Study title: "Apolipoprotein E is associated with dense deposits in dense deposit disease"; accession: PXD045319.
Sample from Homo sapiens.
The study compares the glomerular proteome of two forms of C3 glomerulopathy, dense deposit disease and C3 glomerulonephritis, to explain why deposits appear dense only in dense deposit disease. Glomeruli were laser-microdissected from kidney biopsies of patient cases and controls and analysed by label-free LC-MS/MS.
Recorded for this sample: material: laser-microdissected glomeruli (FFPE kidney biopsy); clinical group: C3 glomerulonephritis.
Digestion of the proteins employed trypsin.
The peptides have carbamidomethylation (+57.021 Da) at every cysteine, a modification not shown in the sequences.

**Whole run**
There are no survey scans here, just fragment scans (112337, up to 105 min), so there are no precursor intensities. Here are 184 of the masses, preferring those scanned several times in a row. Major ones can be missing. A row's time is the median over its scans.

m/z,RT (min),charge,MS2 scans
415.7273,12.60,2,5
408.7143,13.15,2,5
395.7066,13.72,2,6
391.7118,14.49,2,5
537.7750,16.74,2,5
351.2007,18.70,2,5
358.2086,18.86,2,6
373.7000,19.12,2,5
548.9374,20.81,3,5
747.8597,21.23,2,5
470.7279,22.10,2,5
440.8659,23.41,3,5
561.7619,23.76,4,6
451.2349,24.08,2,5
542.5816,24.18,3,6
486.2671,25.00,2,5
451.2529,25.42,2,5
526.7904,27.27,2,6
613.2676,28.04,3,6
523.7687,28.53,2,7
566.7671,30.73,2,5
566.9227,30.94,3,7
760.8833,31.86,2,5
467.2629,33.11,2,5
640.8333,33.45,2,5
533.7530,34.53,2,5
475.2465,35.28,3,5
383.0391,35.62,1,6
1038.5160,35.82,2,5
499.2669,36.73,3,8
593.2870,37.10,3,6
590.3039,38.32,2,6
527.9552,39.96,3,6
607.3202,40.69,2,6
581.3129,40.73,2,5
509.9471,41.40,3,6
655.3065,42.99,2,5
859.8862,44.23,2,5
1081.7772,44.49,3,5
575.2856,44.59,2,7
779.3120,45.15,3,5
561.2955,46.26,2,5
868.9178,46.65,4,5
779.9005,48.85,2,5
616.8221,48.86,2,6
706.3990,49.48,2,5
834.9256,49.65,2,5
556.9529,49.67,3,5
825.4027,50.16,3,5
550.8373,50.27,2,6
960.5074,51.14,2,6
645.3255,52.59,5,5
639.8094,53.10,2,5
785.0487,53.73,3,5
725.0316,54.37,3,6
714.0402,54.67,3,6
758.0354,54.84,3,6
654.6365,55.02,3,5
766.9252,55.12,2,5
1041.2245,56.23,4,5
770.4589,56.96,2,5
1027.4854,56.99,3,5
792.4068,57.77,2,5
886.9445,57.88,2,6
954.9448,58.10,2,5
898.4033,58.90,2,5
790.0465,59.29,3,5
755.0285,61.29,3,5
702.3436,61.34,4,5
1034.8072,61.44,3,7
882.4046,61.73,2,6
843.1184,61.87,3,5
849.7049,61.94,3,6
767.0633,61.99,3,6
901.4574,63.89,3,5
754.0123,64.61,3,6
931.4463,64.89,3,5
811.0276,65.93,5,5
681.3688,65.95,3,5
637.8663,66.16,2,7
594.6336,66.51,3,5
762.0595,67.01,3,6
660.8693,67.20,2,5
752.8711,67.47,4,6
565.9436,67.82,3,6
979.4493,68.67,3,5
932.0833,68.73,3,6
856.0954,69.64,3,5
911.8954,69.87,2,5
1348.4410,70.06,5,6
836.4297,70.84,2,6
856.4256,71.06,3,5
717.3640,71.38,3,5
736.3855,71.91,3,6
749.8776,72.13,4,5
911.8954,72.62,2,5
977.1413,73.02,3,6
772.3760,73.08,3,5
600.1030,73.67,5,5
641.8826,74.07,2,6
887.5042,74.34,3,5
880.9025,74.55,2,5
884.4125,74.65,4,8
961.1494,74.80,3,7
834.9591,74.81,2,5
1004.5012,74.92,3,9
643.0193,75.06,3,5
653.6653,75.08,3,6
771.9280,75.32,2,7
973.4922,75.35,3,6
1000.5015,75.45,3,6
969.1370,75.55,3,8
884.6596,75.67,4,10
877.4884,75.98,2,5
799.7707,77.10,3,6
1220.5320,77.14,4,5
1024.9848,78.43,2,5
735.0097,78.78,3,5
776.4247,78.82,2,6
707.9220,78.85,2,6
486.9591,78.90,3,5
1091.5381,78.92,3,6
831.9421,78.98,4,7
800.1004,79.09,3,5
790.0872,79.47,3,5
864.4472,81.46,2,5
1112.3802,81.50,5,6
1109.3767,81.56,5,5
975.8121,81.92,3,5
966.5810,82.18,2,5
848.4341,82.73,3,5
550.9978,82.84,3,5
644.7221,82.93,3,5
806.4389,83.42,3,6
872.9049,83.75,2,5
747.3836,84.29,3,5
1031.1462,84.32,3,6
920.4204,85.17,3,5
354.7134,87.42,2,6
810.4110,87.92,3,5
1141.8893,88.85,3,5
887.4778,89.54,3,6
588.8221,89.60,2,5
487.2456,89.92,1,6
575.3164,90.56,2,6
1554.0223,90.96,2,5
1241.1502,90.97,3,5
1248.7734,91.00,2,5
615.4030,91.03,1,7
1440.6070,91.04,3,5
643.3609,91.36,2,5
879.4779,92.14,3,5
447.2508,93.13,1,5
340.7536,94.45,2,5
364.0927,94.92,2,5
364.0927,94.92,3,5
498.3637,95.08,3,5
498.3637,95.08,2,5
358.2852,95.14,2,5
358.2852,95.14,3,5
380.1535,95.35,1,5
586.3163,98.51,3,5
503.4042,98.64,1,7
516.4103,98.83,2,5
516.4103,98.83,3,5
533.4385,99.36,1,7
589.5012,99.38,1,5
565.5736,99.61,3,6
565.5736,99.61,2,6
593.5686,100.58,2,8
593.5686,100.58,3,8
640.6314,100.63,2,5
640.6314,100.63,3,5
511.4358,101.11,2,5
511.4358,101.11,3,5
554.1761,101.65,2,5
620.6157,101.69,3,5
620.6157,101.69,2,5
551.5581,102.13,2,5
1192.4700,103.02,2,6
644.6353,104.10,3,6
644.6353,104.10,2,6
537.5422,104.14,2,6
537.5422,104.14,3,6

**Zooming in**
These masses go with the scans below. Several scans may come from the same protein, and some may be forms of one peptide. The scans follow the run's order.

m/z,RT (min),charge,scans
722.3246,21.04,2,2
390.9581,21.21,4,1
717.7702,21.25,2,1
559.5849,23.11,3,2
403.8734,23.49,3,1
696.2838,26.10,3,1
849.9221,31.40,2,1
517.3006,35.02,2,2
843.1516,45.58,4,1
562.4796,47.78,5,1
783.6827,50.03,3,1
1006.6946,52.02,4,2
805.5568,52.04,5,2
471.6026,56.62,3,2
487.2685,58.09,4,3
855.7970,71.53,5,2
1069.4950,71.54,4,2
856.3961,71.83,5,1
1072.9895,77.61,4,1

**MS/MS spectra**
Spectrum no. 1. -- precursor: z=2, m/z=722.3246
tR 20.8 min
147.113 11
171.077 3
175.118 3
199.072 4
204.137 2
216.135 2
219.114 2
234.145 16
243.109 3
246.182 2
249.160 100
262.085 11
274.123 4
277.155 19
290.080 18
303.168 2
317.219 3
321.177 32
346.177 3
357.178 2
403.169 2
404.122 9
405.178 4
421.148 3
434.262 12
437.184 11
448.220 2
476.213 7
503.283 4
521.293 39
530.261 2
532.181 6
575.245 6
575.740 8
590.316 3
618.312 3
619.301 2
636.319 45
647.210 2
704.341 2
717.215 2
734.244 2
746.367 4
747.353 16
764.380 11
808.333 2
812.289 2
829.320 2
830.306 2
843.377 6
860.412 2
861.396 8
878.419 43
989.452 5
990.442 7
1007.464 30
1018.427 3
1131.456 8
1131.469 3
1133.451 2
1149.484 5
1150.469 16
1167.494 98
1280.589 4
Matched peaks: 147.113 (y1), 216.135 (y2-H2O), 234.145 (y2), 243.109 (int NQ), 249.160 (a2), 262.085 (int CE-CO), 274.123 (int IC), 277.155 (b2), 290.080 (int CE), 303.168 (y3-H2O), 321.177 (y3), 404.122 (int CEN), 434.262 (y4), 437.184 (b3), 503.283 (y5-H2O), 521.293 (y5), 532.181 (int CENQ), 575.245 (y10-H2O(2+)), 575.740 (y10-NH3(2+)), 618.312 (y6-H2O), 636.319 (y6), 746.367 (y7-H2O), 747.353 (y7-NH3), 764.380 (y7), 808.333 (b6), 860.412 (y8-H2O), 861.396 (y8-NH3), 878.419 (y8), 989.452 (y9-H2O), 990.442 (y9-NH3), 1007.464 (y9), 1149.484 (y10-H2O), 1150.469 (y10-NH3), 1167.494 (y10), 1280.589 (y11)
Putative peptide: YICENQDSISSK (confidence 99%)

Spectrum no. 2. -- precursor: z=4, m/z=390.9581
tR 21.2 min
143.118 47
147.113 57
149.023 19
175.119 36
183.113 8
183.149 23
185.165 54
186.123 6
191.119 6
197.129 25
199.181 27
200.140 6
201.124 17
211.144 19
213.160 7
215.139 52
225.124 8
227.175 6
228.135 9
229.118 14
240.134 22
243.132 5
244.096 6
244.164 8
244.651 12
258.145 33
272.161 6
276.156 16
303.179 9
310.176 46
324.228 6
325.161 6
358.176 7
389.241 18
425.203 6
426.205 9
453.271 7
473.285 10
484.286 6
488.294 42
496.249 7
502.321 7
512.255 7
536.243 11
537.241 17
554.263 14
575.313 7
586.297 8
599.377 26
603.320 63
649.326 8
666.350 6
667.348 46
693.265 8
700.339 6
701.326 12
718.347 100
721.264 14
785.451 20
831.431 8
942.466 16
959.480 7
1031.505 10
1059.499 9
Matched peaks: 147.113 (y1), 258.145 (y2-H2O), 276.156 (y2), 389.241 (y3), 502.321 (y4), 599.377 (y5), 1031.505 (a8), 1059.499 (b8)
Putative peptide: LKECCEK[Methyl]PLLEK (confidence 15%) / LK[Methyl]ECCEKPLLEK (confidence 15%)

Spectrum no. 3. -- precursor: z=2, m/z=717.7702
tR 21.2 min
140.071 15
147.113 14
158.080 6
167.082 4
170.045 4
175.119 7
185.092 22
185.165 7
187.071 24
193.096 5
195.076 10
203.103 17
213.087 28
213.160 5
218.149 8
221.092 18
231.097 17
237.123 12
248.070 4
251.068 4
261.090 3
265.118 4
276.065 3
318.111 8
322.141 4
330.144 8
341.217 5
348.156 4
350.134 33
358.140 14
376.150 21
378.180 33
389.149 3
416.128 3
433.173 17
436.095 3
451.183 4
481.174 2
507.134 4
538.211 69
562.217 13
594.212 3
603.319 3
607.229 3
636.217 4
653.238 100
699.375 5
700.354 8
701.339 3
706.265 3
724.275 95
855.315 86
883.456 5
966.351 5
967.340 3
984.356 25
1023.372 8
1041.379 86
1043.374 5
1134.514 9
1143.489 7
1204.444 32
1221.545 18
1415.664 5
Matched peaks: 147.113 (y1), 187.071 (int GE), 193.096 (int YG-CO), 203.103 (a2), 213.087 (b2-H2O), 218.149 (y2), 221.092 (int YG), 231.097 (b2), 237.123 (int TY-CO), 248.070 (int DC-CO), 261.090 (int EM), 265.118 (int TY), 276.065 (int DC), 318.111 (int GEM), 322.141 (int TYG), 350.134 (int YGE), 376.150 (b3-H2O), 378.180 (y3), 389.149 (int GEMA), 433.173 (b4-H2O), 436.095 (int DCC), 451.183 (b4), 481.174 (int YGEM), 507.134 (int ADCC), 538.211 (y4), 562.217 (b5-H2O), 594.212 (y10-NH3(2+)), 636.217 (y5-NH3), 653.238 (y5), 706.265 (y6-H2O), 724.275 (y6), 855.315 (y7), 966.351 (y8-H2O), 967.340 (y8-NH3), 984.356 (y8), 1023.372 (y9-H2O), 1041.379 (y9), 1204.444 (y10)
Putative peptide: ETYGEMADCCAK (confidence 99%)

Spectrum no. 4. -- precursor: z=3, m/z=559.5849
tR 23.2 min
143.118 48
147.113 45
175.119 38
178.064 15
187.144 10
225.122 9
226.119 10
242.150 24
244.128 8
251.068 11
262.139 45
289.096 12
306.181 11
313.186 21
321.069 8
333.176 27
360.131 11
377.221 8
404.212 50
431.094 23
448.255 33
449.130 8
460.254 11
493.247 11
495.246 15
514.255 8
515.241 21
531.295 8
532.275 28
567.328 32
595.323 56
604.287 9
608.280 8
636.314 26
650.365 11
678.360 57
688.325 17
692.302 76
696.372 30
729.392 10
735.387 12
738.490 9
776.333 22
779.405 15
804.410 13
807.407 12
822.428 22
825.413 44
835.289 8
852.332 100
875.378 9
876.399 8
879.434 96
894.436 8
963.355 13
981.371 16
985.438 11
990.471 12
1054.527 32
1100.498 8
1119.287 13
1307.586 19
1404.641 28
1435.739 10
Matched peaks: 147.113 (y1), 244.128 (y2-H2O), 262.139 (y2), 289.096 (int CQ), 306.181 (b2), 321.069 (int CC), 333.176 (y3), 360.131 (int CQA), 377.221 (b3), 404.212 (y4), 448.255 (b4), 514.255 (y5-H2O), 515.241 (y5-NH3), 532.275 (y5), 567.328 (a5), 595.323 (b5), 678.360 (b6-H2O), 692.302 (y6), 696.372 (b6), 807.407 (b7-H2O), 825.413 (b7), 852.332 (y7), 963.355 (y8-H2O), 981.371 (y8), 985.438 (b8)
Putative peptide: YK[Methyl]AAFTECCQAADK (confidence 80%) / K[Methyl]YAAFTECCQAADK (confidence 5%)

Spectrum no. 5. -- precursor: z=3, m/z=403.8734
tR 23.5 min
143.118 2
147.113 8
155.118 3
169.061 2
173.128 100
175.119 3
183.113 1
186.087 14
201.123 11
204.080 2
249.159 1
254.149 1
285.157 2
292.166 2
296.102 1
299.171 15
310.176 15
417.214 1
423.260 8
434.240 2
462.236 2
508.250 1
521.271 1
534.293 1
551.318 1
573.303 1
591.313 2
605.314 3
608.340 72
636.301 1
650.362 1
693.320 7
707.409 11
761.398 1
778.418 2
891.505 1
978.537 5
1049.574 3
Matched peaks: 175.119 (y1), 204.080 (a2), 508.250 (y4), 650.362 (y5), 761.398 (y6-NH3), 778.418 (y6), 891.505 (y7), 978.537 (y8), 1049.574 (y9)
Putative peptide: CASLQK[Methyl]FGER (confidence 20%) / CASIQK[Methyl]FGER (confidence 20%)

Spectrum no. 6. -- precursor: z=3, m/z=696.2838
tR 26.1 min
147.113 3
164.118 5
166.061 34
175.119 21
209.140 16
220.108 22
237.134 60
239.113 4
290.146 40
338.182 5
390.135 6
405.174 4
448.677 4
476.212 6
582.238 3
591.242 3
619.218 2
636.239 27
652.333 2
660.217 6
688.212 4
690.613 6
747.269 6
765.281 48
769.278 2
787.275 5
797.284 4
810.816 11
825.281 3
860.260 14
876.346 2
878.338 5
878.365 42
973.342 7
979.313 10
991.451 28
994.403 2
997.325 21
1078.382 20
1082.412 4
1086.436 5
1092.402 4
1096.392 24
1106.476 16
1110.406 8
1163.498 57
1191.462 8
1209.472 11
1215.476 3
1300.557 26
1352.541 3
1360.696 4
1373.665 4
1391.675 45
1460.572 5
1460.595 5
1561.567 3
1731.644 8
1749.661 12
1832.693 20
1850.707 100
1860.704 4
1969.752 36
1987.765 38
Matched peaks: 175.119 (y1), 209.140 (a2), 237.134 (b2), 239.113 (int HT), 290.146 (y2), 338.182 (b3), 405.174 (y3), 476.212 (y4), 619.218 (y5-NH3), 636.239 (y5), 690.613 (precursor-NH3(3+)), 747.269 (y6-H2O), 765.281 (y6), 769.278 (b6-H2O), 810.816 (y13(2+)), 878.365 (y7), 991.451 (y8), 1078.382 (b9-H2O), 1096.392 (b9), 1106.476 (y9), 1163.498 (y10), 1191.462 (b10-H2O), 1209.472 (b10), 1300.557 (y11), 1460.595 (y12), 1731.644 (y14-H2O), 1749.661 (y14), 1832.693 (y15-H2O), 1850.707 (y15), 1969.752 (y16-H2O), 1987.765 (y16)
Putative peptide: VHTECCHGDLLECADDR (confidence 99%)

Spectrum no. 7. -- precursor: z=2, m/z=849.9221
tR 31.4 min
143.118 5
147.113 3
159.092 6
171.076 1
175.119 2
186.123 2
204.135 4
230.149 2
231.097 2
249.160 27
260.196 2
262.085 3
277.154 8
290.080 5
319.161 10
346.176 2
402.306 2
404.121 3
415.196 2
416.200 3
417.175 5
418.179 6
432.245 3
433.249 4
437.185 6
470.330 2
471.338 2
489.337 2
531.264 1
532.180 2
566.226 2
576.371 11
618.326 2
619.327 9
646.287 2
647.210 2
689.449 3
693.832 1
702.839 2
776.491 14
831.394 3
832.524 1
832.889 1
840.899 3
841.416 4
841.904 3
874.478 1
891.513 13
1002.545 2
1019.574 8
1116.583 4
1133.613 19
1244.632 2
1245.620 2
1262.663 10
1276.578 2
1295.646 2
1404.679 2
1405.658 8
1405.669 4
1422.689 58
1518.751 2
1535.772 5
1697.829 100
Relative to scan 1, the neutral mass is about 255.19 Da heavier. Recurring here: that scan's b2, b3 and y1. Moved by the same mass: scan 1's y2 to 489.337 (y4 here), y3 to 576.371 (y5 here), y4 to 689.449 (y6 here), y5 to 776.491 (y7 here), y6 to 891.513 (y8 here).
Matched peaks: 147.113 (y1), 230.149 (int SK[Methyl]), 249.160 (a2), 260.196 (y2), 262.085 (int CE-CO), 277.154 (b2), 290.080 (int CE), 402.306 (y3), 404.121 (int CEN), 437.185 (b3), 489.337 (y4), 532.180 (int CENQ), 566.226 (b4), 576.371 (y5), 689.449 (y6), 702.839 (y12-H2O(2+)), 776.491 (y7), 841.416 (precursor-NH3(2+)), 891.513 (y8), 1002.545 (y9-NH3), 1019.574 (y9), 1116.583 (y10-NH3), 1133.613 (y10), 1245.620 (y11-NH3), 1262.663 (y11), 1404.679 (y12-H2O), 1405.658 (y12-NH3), 1422.689 (y12), 1518.751 (y13-NH3), 1535.772 (y13)
Putative peptide: YICENQDSISSK[Methyl]LK (confidence 90%)

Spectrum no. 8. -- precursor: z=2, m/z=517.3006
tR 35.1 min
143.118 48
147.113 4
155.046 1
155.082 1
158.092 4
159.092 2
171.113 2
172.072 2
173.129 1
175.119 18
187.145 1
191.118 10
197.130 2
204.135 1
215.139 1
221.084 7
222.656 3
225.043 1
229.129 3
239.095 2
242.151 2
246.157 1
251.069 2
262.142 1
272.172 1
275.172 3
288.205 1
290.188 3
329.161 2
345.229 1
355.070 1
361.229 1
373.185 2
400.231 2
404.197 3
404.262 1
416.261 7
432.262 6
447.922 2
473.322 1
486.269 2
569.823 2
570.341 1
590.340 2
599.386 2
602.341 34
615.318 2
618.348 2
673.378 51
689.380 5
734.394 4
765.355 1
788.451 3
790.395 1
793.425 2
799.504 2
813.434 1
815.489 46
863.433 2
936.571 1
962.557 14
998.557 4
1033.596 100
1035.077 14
Matched peaks: 143.118 (int AV-CO), 158.092 (y1-NH3), 159.092 (imm(W)), 171.113 (int AV), 175.119 (y1), 191.118 (a2), 229.129 (y2-NH3), 242.151 (int AVA), 246.157 (y2), 290.188 (int FK[Methyl]), 329.161 (int AWA), 345.229 (y3), 361.229 (b3), 416.261 (y4), 432.262 (b4), 602.341 (y5), 618.348 (b5), 673.378 (y6), 689.380 (b6), 788.451 (b7), 815.489 (y7), 962.557 (y8), 1033.596 (precursor)
Putative peptide: AFK[Methyl]AWAVAR (confidence 90%)

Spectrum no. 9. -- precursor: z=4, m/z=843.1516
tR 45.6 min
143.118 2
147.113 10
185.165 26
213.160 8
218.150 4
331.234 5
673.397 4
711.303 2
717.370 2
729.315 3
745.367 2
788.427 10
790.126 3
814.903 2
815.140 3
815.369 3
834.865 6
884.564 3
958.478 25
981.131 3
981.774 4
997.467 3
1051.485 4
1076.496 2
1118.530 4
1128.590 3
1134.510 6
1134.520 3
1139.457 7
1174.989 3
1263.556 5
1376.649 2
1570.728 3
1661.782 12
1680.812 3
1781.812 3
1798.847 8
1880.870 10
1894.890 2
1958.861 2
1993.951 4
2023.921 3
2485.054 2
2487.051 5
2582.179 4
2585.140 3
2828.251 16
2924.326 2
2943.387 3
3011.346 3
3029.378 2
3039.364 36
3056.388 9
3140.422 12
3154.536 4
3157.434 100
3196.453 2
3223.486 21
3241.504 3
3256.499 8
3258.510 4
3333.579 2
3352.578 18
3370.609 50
Matched peaks: 147.113 (y1), 185.165 (a2), 213.160 (b2), 218.150 (y2), 331.234 (y3), 673.397 (y6), 745.367 (y13(2+)), 788.427 (y7), 981.131 (y25(3+)), 997.467 (b17(2+)), 1051.485 (b27(3+)), 1118.530 (b19(2+)), 1134.520 (y10), 1174.989 (y20(2+)), 1263.556 (y11), 1376.649 (y12), 1570.728 (y27-NH3(2+)), 1661.782 (y15), 1781.812 (y16-NH3), 1798.847 (y16), 1880.870 (b16), 1958.861 (y17), 1993.951 (b17), 2582.179 (b22), 2585.140 (y22), 2828.251 (y24), 2924.326 (b25), 3039.364 (b26), 3056.388 (y26), 3140.422 (y27-NH3), 3157.434 (y27), 3223.486 (b28), 3256.499 (y28)
Putative peptide: LVTDLTK[Methyl]VHTECCHGDLLECADDRADLAK (confidence 75%) / LVTD[Methyl]LTKVHTECCHGDLLECADDRADLAK (confidence 5%)

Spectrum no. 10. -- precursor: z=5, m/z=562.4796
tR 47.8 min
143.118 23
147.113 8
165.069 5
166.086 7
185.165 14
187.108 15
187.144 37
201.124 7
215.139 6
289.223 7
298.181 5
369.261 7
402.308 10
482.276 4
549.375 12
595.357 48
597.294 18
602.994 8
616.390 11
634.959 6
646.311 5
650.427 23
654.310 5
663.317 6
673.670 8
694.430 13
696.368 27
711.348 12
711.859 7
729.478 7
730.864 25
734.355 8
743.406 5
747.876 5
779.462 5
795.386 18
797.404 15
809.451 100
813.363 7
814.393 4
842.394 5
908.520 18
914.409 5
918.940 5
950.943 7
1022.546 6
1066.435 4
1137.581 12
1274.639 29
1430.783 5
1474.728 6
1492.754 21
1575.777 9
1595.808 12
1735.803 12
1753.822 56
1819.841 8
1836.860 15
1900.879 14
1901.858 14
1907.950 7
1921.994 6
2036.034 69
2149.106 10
Matched peaks: 147.113 (y1), 185.165 (a2), 289.223 (y2), 298.181 (b5(2+)), 369.261 (b3), 402.308 (y3), 482.276 (int VRPE), 549.375 (y4), 595.357 (b5), 650.427 (y5), 694.430 (b6), 711.348 (y11(2+)), 779.462 (y6), 797.404 (y13(2+)), 809.451 (b7), 908.520 (b8), 950.943 (b16(2+)), 1022.546 (y8), 1137.581 (y9), 1274.639 (y10), 1474.728 (y12-H2O), 1492.754 (y12), 1575.777 (y13-H2O), 1735.803 (y14-H2O), 1753.822 (y14), 1836.860 (y15-CH4SO), 1900.879 (b16)
Putative peptide: LVRPEVDVM[Oxidation]CTAFHDNEETFLK[Methyl]K (confidence 75%) / LVRPEVDVM[Oxidation]CTAFHDNEETFLKK[Methyl] (confidence 15%)

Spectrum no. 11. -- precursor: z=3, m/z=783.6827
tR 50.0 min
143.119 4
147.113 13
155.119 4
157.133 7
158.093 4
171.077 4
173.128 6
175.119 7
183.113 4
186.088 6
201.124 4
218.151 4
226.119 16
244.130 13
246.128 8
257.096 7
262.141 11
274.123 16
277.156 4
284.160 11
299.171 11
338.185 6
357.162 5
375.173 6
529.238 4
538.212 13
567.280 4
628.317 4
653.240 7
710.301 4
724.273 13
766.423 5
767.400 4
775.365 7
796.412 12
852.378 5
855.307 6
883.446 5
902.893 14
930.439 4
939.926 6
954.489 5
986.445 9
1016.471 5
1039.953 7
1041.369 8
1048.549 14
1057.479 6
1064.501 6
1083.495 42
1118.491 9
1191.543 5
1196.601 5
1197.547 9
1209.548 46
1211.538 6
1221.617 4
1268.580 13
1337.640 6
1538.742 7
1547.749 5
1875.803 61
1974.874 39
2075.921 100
Against scan 3, the neutral mass is about 914.50 Da heavier. The peaks in common include scan 3's y1, y2, y4, y5, y6, y7 and y9.
Matched peaks: 147.113 (y1), 201.124 (y2-NH3), 218.151 (y2), 246.128 (a2), 274.123 (b2), 357.162 (b3-H2O), 375.173 (b3), 538.212 (y4), 628.317 (b6-H2O), 653.240 (y5), 724.273 (y6), 852.378 (y14(2+)), 855.307 (y7), 902.893 (y15(2+)), 986.445 (b17(2+)), 1041.369 (y9), 1118.491 (y19(2+)), 1875.803 (y16), 1974.874 (y17), 2075.921 (y18)
Putative peptide: LCTVATLRETYGEMADCCAK (confidence 99%)

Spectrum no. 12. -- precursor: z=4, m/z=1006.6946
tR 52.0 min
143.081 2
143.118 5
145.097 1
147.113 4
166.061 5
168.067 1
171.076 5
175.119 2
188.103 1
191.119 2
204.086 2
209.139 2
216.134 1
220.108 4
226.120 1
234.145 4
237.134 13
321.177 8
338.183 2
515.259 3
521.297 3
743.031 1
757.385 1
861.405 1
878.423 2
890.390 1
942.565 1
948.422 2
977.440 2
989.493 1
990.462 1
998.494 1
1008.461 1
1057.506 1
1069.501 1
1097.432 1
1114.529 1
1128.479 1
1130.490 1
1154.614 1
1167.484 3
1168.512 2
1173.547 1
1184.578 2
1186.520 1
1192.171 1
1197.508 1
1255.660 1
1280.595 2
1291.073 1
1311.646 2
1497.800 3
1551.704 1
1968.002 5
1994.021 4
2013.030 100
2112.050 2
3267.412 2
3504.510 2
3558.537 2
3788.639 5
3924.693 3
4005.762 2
Matched peaks: nothing assigned
Putative peptide: unidentified

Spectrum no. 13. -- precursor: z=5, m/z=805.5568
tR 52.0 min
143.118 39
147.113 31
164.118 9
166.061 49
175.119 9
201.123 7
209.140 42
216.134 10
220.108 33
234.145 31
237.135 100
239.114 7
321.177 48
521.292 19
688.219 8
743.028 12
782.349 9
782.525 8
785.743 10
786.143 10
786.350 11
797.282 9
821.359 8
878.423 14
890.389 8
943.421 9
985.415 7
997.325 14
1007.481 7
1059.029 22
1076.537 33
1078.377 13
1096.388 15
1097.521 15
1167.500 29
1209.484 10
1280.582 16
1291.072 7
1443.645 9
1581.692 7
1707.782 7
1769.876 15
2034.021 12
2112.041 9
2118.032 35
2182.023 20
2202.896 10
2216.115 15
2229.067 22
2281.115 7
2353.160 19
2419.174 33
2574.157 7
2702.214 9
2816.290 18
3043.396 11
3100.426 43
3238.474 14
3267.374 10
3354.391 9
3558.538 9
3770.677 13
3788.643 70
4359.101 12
Compared with scan 6, the neutral mass is about 1936.92 Da heavier. Recurring here: that scan's b2, b9 and b10. Moved by the same mass: scan 6's y1 to 2112.041 (y18 here), y6 to 2702.214 (y23 here), y9 to 3043.396 (y26 here), y10 to 3100.426 (y27 here).
Matched peaks: 147.113 (y1), 201.123 (int SI), 209.140 (a2), 216.134 (y2-H2O), 234.145 (y2), 237.135 (b2), 239.114 (int HT), 321.177 (y3), 521.292 (y5), 743.028 (y19(3+)), 785.743 (y33(5+)), 878.423 (y8), 1078.377 (b9-H2O), 1096.388 (b9), 1167.500 (y10), 1209.484 (b10), 1280.582 (y11), 1291.072 (b22(2+)), 1443.645 (y12), 1769.876 (y15), 2112.041 (y18), 2702.214 (y23), 3043.396 (y26), 3100.426 (y27)
Putative peptide: VHTECCHGDLLECADDRADLAK[Methyl]YICENQDSISSK (confidence 70%)

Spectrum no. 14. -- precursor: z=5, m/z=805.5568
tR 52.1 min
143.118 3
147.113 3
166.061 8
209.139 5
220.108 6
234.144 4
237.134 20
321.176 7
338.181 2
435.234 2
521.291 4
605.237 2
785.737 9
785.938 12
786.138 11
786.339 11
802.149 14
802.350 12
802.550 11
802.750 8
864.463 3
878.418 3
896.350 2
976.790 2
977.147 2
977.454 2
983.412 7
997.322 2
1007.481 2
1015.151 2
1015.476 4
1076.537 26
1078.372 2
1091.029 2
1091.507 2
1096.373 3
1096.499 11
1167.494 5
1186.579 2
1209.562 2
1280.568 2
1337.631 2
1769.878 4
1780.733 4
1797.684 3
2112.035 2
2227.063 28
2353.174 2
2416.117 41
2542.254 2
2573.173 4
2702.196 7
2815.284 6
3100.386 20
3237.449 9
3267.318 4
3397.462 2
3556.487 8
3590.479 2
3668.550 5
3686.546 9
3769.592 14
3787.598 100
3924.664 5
Compared with scan 6, the neutral mass is about 1936.92 Da heavier. Shared peaks include scan 6's b2, b3 and b9. Moved by the same mass: that scan's y1 to 2112.035 (y18 here), y2 to 2227.063 (y19 here), y5 to 2573.173 (y22 here), y6 to 2702.196 (y23 here), y7 to 2815.284 (y24 here).
Matched peaks: 147.113 (y1), 209.139 (a2), 234.144 (y2), 237.134 (b2), 321.176 (y3), 338.181 (b3), 521.291 (y5), 605.237 (b10(2+)), 785.737 (y33(5+)), 785.938 (y33(5+) 13C), 786.138 (y33(5+) 13C2), 786.339 (y33(5+) 13C3), 802.149 (precursor-NH3(5+)), 802.350 (precursor-NH3(5+) 13C), 802.550 (precursor-NH3(5+) 13C2), 802.750 (precursor-NH3(5+) 13C3), 878.418 (y8), 976.790 (y25(3+)), 1015.151 (y26(3+)), 1078.372 (b9-H2O), 1096.373 (b9), 1167.494 (y10), 1280.568 (y11), 1769.878 (y15), 1797.684 (b15), 2112.035 (y18), 2227.063 (y19), 2573.173 (y22), 2702.196 (y23), 2815.284 (y24), 3100.386 (y27), 3237.449 (y28), 3397.462 (y29), 3590.479 (b30), 3668.550 (y31-H2O), 3686.546 (y31), 3769.592 (y32-H2O), 3787.598 (y32), 3924.664 (y33)
Putative peptide: VHTECCHGDLLECADDRADLAK[Methyl]YICENQDSISSK (confidence 75%)

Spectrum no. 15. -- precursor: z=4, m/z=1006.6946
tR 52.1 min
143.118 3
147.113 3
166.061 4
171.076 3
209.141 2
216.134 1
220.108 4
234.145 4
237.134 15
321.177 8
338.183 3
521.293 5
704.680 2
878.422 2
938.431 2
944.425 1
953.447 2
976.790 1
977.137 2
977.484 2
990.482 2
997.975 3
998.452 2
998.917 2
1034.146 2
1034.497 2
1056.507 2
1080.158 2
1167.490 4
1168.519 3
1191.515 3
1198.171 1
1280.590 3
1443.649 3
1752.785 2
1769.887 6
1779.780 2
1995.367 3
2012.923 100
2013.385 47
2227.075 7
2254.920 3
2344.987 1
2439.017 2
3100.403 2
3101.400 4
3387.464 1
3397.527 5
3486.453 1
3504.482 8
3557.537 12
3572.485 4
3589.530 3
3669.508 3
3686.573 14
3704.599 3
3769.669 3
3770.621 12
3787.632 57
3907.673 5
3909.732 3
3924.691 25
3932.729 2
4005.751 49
Relative to scan 6, the neutral mass is about 1936.92 Da heavier. The peaks in common include that scan's b2 and b3. Moved by the same mass: scan 6's y2 to 2227.075 (y19 here), y10 to 3100.403 (y27 here), y12 to 3397.527 (y29 here), y14 to 3686.573 (y31 here), y15 to 3787.632 (y32 here).
Matched peaks: 147.113 (y1), 209.141 (a2), 216.134 (y2-H2O), 234.145 (y2), 237.134 (b2), 321.177 (y3), 338.183 (b3), 521.293 (y5), 704.680 (y18(3+)), 878.422 (y8), 976.790 (y25(3+)), 1034.146 (y27(3+)), 1056.507 (y18(2+)), 1167.490 (y10), 1280.590 (y11), 1443.649 (y12), 1769.887 (y15), 2227.075 (y19), 2254.920 (b19), 2439.017 (b21), 3100.403 (y27), 3101.400 (y27 13C), 3397.527 (y29), 3486.453 (b29-NH3), 3557.537 (y30), 3572.485 (b30-H2O), 3669.508 (y31-NH3), 3686.573 (y31), 3769.669 (y32-H2O), 3770.621 (y32-NH3), 3787.632 (y32), 3907.673 (y33-NH3), 3924.691 (y33)
Putative peptide: VHTECCHGDLLECADDRADLAK[Methyl]YICENQDSISSK (confidence 85%)

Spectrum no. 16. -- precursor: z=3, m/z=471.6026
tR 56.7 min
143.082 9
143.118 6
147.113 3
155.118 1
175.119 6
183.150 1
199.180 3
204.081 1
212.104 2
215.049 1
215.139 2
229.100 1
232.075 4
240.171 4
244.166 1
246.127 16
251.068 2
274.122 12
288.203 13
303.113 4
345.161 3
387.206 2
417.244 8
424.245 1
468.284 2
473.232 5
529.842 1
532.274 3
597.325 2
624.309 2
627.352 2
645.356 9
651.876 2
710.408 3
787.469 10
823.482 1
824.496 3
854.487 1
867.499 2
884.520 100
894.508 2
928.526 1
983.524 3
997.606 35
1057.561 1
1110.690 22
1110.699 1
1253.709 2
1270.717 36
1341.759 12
Matched peaks: 143.082 (b2), 175.119 (y1), 204.081 (int AC-CO), 232.075 (int AC), 240.171 (int PK[Methyl]), 246.127 (int CL-CO), 274.122 (int CL), 288.203 (y2), 303.113 (b3), 345.161 (int ACL), 387.206 (int CLL), 417.244 (y3), 424.245 (y10(3+)), 468.284 (int PK[Methyl]LD), 532.274 (y4), 597.325 (int PK[Methyl]LDE), 627.352 (y5-H2O), 645.356 (y5), 710.408 (int PK[Methyl]LDEL), 787.469 (y6), 867.499 (y7-NH3), 884.520 (y7), 997.606 (y8), 1110.690 (y9), 1270.717 (y10), 1341.759 (y11)
Putative peptide: AACLLPK[Methyl]LDELR (confidence 90%)

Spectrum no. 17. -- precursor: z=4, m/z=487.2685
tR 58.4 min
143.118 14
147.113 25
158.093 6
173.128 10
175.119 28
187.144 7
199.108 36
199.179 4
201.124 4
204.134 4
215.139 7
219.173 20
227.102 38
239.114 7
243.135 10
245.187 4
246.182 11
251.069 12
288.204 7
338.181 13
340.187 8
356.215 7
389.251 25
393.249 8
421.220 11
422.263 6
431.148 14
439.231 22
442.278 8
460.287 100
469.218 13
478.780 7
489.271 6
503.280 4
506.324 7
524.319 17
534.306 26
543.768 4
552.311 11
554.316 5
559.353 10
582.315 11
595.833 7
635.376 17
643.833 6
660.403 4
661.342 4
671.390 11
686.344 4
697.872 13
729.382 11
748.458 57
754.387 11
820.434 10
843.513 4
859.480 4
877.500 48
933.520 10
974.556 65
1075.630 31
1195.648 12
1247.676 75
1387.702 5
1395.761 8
Matched peaks: 158.093 (y1-NH3), 173.128 (a2), 175.119 (y1), 187.144 (int TL-CO), 201.124 (b2), 215.139 (int TL), 239.114 (int HT), 288.204 (y2), 338.181 (b3), 389.251 (y3), 421.220 (b4-H2O), 439.231 (b4), 442.278 (y4-H2O), 460.287 (y4), 503.280 (y13(3+)), 524.319 (a5), 534.306 (b5-H2O), 552.311 (b5), 559.353 (y5), 595.833 (y10(2+)), 643.833 (b11(2+)), 660.403 (y6), 697.872 (y12(2+)), 820.434 (y7), 933.520 (y8), 1075.630 (y9), 1247.676 (y11), 1387.702 (b12)
Putative peptide: SLHTLFGDK[Methyl]LCTVATLR (confidence 85%)

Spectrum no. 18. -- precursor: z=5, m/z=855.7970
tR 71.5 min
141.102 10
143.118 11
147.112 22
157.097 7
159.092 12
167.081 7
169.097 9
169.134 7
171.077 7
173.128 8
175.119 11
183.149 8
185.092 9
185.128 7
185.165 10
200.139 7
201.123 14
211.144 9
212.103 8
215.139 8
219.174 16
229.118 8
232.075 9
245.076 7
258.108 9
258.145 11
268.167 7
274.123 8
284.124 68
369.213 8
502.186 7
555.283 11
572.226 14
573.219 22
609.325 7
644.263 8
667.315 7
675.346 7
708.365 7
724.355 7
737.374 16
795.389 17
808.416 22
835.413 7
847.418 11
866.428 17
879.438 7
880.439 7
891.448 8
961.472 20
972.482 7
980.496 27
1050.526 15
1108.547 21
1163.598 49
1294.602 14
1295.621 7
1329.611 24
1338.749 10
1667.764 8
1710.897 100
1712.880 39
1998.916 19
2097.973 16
Matched peaks: 147.112 (y1), 609.325 (y5), 724.355 (y6), 795.389 (y7), 866.428 (y8), 1163.598 (y11), 1295.621 (y24(2+)), 1998.916 (b16), 2097.973 (b17)
Putative peptide: ECCEK[Methyl]PLLEKSHCIAEVENDEMPADLPSLAADFVESK (confidence 15%) / ECCEKPLLEK[Methyl]SHCIAEVENDEMPADLPSLAADFVESK (confidence 15%)

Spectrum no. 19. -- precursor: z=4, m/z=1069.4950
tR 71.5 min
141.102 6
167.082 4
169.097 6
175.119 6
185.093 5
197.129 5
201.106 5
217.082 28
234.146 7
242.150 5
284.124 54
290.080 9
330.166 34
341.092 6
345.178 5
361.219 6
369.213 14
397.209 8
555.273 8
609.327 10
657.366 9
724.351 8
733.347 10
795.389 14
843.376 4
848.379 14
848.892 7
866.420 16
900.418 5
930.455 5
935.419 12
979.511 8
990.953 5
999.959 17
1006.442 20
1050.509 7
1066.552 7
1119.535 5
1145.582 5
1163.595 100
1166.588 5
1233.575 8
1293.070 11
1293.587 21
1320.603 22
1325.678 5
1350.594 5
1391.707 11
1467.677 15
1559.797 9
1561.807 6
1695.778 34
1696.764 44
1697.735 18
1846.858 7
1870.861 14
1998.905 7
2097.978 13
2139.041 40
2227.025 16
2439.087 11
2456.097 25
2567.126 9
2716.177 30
Matched peaks: 141.102 (int PA-CO), 167.082 (int PS-H2O), 169.097 (int PA), 185.093 (int PS), 217.082 (int ES), 234.146 (y2), 284.124 (int PAD), 290.080 (b2), 345.178 (y3-H2O), 369.213 (int EK[Methyl]P), 397.209 (int PADL), 609.327 (y5), 724.351 (y6), 795.389 (y7), 843.376 (b13(2+)), 866.420 (y8), 979.511 (y9), 990.953 (b16-H2O(2+)), 999.959 (b16(2+)), 1066.552 (y10), 1145.582 (y11-H2O), 1163.595 (y11), 1293.070 (b21(2+)), 1391.707 (y13), 1559.797 (y15), 1696.764 (b29-NH3(2+)), 1998.905 (b16), 2097.978 (b17), 2227.025 (b18), 2456.097 (b20), 2567.126 (b21-H2O), 2716.177 (b22)
Putative peptide: ECCEK[Methyl]PLLEKSHCIAEVENDEMPADLPSLAADFVESK (confidence 40%) / ECCEKPLLEK[Methyl]SHCIAEVENDEMPADLPSLAADFVESK (confidence 40%) / ECCEKPLLE[Methyl]KSHCIAEVENDEMPADLPSLAADFVESK (confidence 5%) / ECCE[Methyl]KPLLEKSHCIAEVENDEMPADLPSLAADFVESK (confidence 5%)

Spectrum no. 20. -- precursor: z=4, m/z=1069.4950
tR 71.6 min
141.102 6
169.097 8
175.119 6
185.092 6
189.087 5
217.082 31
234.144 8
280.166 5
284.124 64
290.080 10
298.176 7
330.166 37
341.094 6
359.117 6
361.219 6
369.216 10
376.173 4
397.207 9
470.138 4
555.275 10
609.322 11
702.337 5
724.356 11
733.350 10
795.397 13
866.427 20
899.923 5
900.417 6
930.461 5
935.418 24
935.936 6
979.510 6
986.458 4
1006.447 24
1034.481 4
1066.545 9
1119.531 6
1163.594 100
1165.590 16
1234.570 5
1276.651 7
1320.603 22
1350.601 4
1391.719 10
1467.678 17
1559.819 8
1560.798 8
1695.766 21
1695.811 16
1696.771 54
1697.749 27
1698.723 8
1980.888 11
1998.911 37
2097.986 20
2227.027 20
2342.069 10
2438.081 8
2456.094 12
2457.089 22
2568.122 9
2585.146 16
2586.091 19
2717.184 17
Matched peaks: 141.102 (int PA-CO), 169.097 (int PA), 185.092 (int PS), 189.087 (int ES-CO), 217.082 (int ES), 234.144 (y2), 280.166 (int LPS-H2O), 284.124 (int PAD), 290.080 (b2), 298.176 (int LPS), 369.216 (int PSLA), 397.207 (int PADL), 555.275 (int PSLAAD), 609.322 (y5), 724.356 (y6), 795.397 (y7), 866.427 (y8), 899.923 (b14(2+)), 900.417 (b14(2+) 13C), 979.510 (y9), 1066.545 (y10), 1163.594 (y11), 1391.719 (y13), 1559.819 (y15), 1696.771 (b29-NH3(2+)), 1980.888 (b16-H2O), 1998.911 (b16), 2097.986 (b17), 2227.027 (b18), 2438.081 (b20-H2O), 2456.094 (b20), 2457.089 (b20 13C), 2568.122 (b21-NH3), 2585.146 (b21)
Putative peptide: ECCEKPLLEK[Methyl]SHCIAEVENDEMPADLPSLAADFVESK (confidence 15%) / ECCEK[Methyl]PLLEKSHCIAEVENDEMPADLPSLAADFVESK (confidence 15%)

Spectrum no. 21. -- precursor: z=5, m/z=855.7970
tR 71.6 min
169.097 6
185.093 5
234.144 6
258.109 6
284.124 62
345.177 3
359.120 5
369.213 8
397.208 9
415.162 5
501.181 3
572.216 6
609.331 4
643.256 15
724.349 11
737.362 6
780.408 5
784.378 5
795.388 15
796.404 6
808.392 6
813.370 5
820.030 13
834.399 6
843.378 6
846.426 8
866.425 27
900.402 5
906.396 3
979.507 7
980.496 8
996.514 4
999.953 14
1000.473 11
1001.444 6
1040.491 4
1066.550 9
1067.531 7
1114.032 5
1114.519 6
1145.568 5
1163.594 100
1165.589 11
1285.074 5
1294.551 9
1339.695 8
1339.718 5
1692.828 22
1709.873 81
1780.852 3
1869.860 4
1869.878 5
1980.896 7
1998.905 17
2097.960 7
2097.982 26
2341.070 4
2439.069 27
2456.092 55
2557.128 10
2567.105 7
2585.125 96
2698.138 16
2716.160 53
Matched peaks: 169.097 (int PA), 185.093 (int PS), 234.144 (y2), 258.109 (int AAD), 284.124 (int PAD), 345.177 (y3-H2O), 359.120 (int END), 369.213 (int PSLA), 397.208 (int PADL), 415.162 (int MPAD), 609.331 (y5), 724.349 (y6), 780.408 (y15(2+)), 795.388 (y7), 843.378 (b13(2+)), 866.425 (y8), 979.507 (y9), 999.953 (b16(2+)), 1040.491 (b17-H2O(2+)), 1066.550 (y10), 1145.568 (y11-H2O), 1163.594 (y11), 1869.860 (b15), 1980.896 (b16-H2O), 1998.905 (b16), 2097.982 (b17), 2341.070 (b19), 2439.069 (b20-NH3), 2456.092 (b20), 2557.128 (a21), 2567.105 (b21-H2O), 2585.125 (b21), 2698.138 (b22-H2O), 2716.160 (b22)
Putative peptide: ECCEKPLLEK[Methyl]SHCIAEVENDEMPADLPSLAADFVESK (confidence 15%) / ECCEK[Methyl]PLLEKSHCIAEVENDEMPADLPSLAADFVESK (confidence 15%)

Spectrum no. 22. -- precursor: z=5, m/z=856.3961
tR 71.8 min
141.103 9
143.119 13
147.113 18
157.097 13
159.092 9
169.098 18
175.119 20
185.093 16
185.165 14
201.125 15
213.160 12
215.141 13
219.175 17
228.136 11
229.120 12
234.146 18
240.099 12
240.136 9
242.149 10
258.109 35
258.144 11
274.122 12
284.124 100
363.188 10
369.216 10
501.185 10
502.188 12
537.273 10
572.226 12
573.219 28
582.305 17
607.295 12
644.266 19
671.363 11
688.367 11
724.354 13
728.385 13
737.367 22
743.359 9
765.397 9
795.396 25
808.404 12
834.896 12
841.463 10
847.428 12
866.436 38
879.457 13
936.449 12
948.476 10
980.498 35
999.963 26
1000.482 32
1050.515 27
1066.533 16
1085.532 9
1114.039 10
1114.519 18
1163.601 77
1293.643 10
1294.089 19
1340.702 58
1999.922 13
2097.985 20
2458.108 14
Matched peaks: 147.113 (y1), 234.146 (y2), 363.188 (y3), 582.305 (y11(2+)), 724.354 (y6), 795.396 (y7), 866.436 (y8), 1066.533 (y10), 1163.601 (y11)
Putative peptide: ECCEKPLLEKSHCIAEVENDEM[Oxidation]PADLPSLAADFVESK with an M+1 precursor (confidence 30%) / ECCEKP[Oxidation]LLEKSHCIAEVENDEMPADLPSLAADFVESK with an M+1 precursor (confidence 15%) / ECCEKPLLEKSHCIAEVENDEMP[Oxidation]ADLPSLAADFVESK with an M+1 precursor (confidence 15%)

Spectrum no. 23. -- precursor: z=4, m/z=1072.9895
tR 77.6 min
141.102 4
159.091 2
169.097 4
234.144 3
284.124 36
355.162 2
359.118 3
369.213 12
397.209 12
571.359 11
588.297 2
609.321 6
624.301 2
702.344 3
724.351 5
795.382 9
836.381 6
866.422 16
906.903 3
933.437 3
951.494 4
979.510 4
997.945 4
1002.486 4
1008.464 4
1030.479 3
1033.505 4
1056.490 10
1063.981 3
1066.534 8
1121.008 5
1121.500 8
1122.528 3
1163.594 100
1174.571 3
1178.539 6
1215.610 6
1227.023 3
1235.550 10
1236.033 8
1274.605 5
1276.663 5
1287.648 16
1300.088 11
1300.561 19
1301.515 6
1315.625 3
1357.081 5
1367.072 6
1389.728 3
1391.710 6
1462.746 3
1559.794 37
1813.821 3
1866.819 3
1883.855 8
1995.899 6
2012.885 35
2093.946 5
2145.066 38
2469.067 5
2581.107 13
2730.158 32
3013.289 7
Matched peaks: 141.102 (int PA-CO), 169.097 (int PA), 234.144 (y2), 284.124 (int PAD), 359.118 (int END), 369.213 (int PSLA), 397.209 (int PADL), 609.321 (y5), 724.351 (y6), 795.382 (y7), 866.422 (y8), 906.903 (b14(2+)), 933.437 (b15-H2O(2+)), 979.510 (y9), 997.945 (b16-H2O(2+)), 1030.479 (b8), 1056.490 (b17(2+)), 1066.534 (y10), 1121.008 (b18(2+)), 1121.500 (b18(2+) 13C), 1163.594 (y11), 1227.023 (b20-NH3(2+)), 1235.550 (b20(2+)), 1276.663 (y12), 1315.625 (b10), 1357.081 (b22-NH3(2+)), 1391.710 (y13), 1462.746 (y14), 1559.794 (y15), 1866.819 (b15-NH3), 1883.855 (b15), 1995.899 (b16-NH3), 2012.885 (b16), 2093.946 (b17-H2O), 2581.107 (b21-H2O), 2730.158 (b22), 3013.289 (b25)
Putative peptide: ECCEKPLLEK[Formyl]SHCIAEVENDEMPADLPSLAADFVESK (confidence 70%) / ECCEK[Formyl]PLLEKSHCIAEVENDEMPADLPSLAADFVESK (confidence 15%)

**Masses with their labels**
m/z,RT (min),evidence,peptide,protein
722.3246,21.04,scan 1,YICENQDSISSK,ALB
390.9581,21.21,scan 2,LKECCEK[Methyl]PLLEK (only a guess),"ALB, if the peptide is right"
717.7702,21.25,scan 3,ETYGEMADCCAK,ALB
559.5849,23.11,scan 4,YK[Methyl]AAFTECCQAADK (uncertain),"ALB, if the peptide is right"
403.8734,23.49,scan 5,CASLQK[Methyl]FGER (only a guess),"ALB, if the peptide is right"
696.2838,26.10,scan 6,VHTECCHGDLLECADDR,ALB
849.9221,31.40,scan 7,YICENQDSISSK[Methyl]LK,ALB
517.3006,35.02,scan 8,AFK[Methyl]AWAVAR,ALB
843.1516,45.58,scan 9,LVTDLTK[Methyl]VHTECCHGDLLECADDRADLAK (uncertain),"ALB, if the peptide is right"
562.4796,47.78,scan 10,LVRPEVDVM[Oxidation]CTAFHDNEETFLK[Methyl]K (site uncertain),ALB
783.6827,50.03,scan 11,LCTVATLRETYGEMADCCAK,ALB
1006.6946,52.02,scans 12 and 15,VHTECCHGDLLECADDRADLAK[Methyl]YICENQDSISSK,ALB
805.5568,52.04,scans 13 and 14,VHTECCHGDLLECADDRADLAK[Methyl]YICENQDSISSK (uncertain),"ALB, if the peptide is right"
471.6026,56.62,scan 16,AACLLPK[Methyl]LDELR,ALB
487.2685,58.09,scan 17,SLHTLFGDK[Methyl]LCTVATLR,ALB
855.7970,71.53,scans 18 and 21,ECCEKPLLEK[Methyl]SHCIAEVENDEMPADLPSLAADFVESK (only a guess),"ALB, if the peptide is right"
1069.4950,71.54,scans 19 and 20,ECCEK[Methyl]PLLEKSHCIAEVENDEMPADLPSLAADFVESK (site uncertain),ALB
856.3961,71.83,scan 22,ECCEKPLLEKSHCIAEVENDEM[Oxidation]PADLPSLAADFVESK with an M+1 precursor (only a guess),"ALB, if the peptide is right"
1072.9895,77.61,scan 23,ECCEKPLLEK[Formyl]SHCIAEVENDEMPADLPSLAADFVESK (site uncertain),ALB

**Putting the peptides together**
- Scans 1, 3, 6, 7, 8, 10, 11, 15, 16, 17, 19 and 23: 11 peptides of Albumin (ALB, P02768). These scans cover residues 89-117, 139-161, 199-210, 234-242 and 265-337 of its 609 residues. Scans 2, 4, 5, 9, 13, 14, 18, 20, 21 and 22 may belong here too.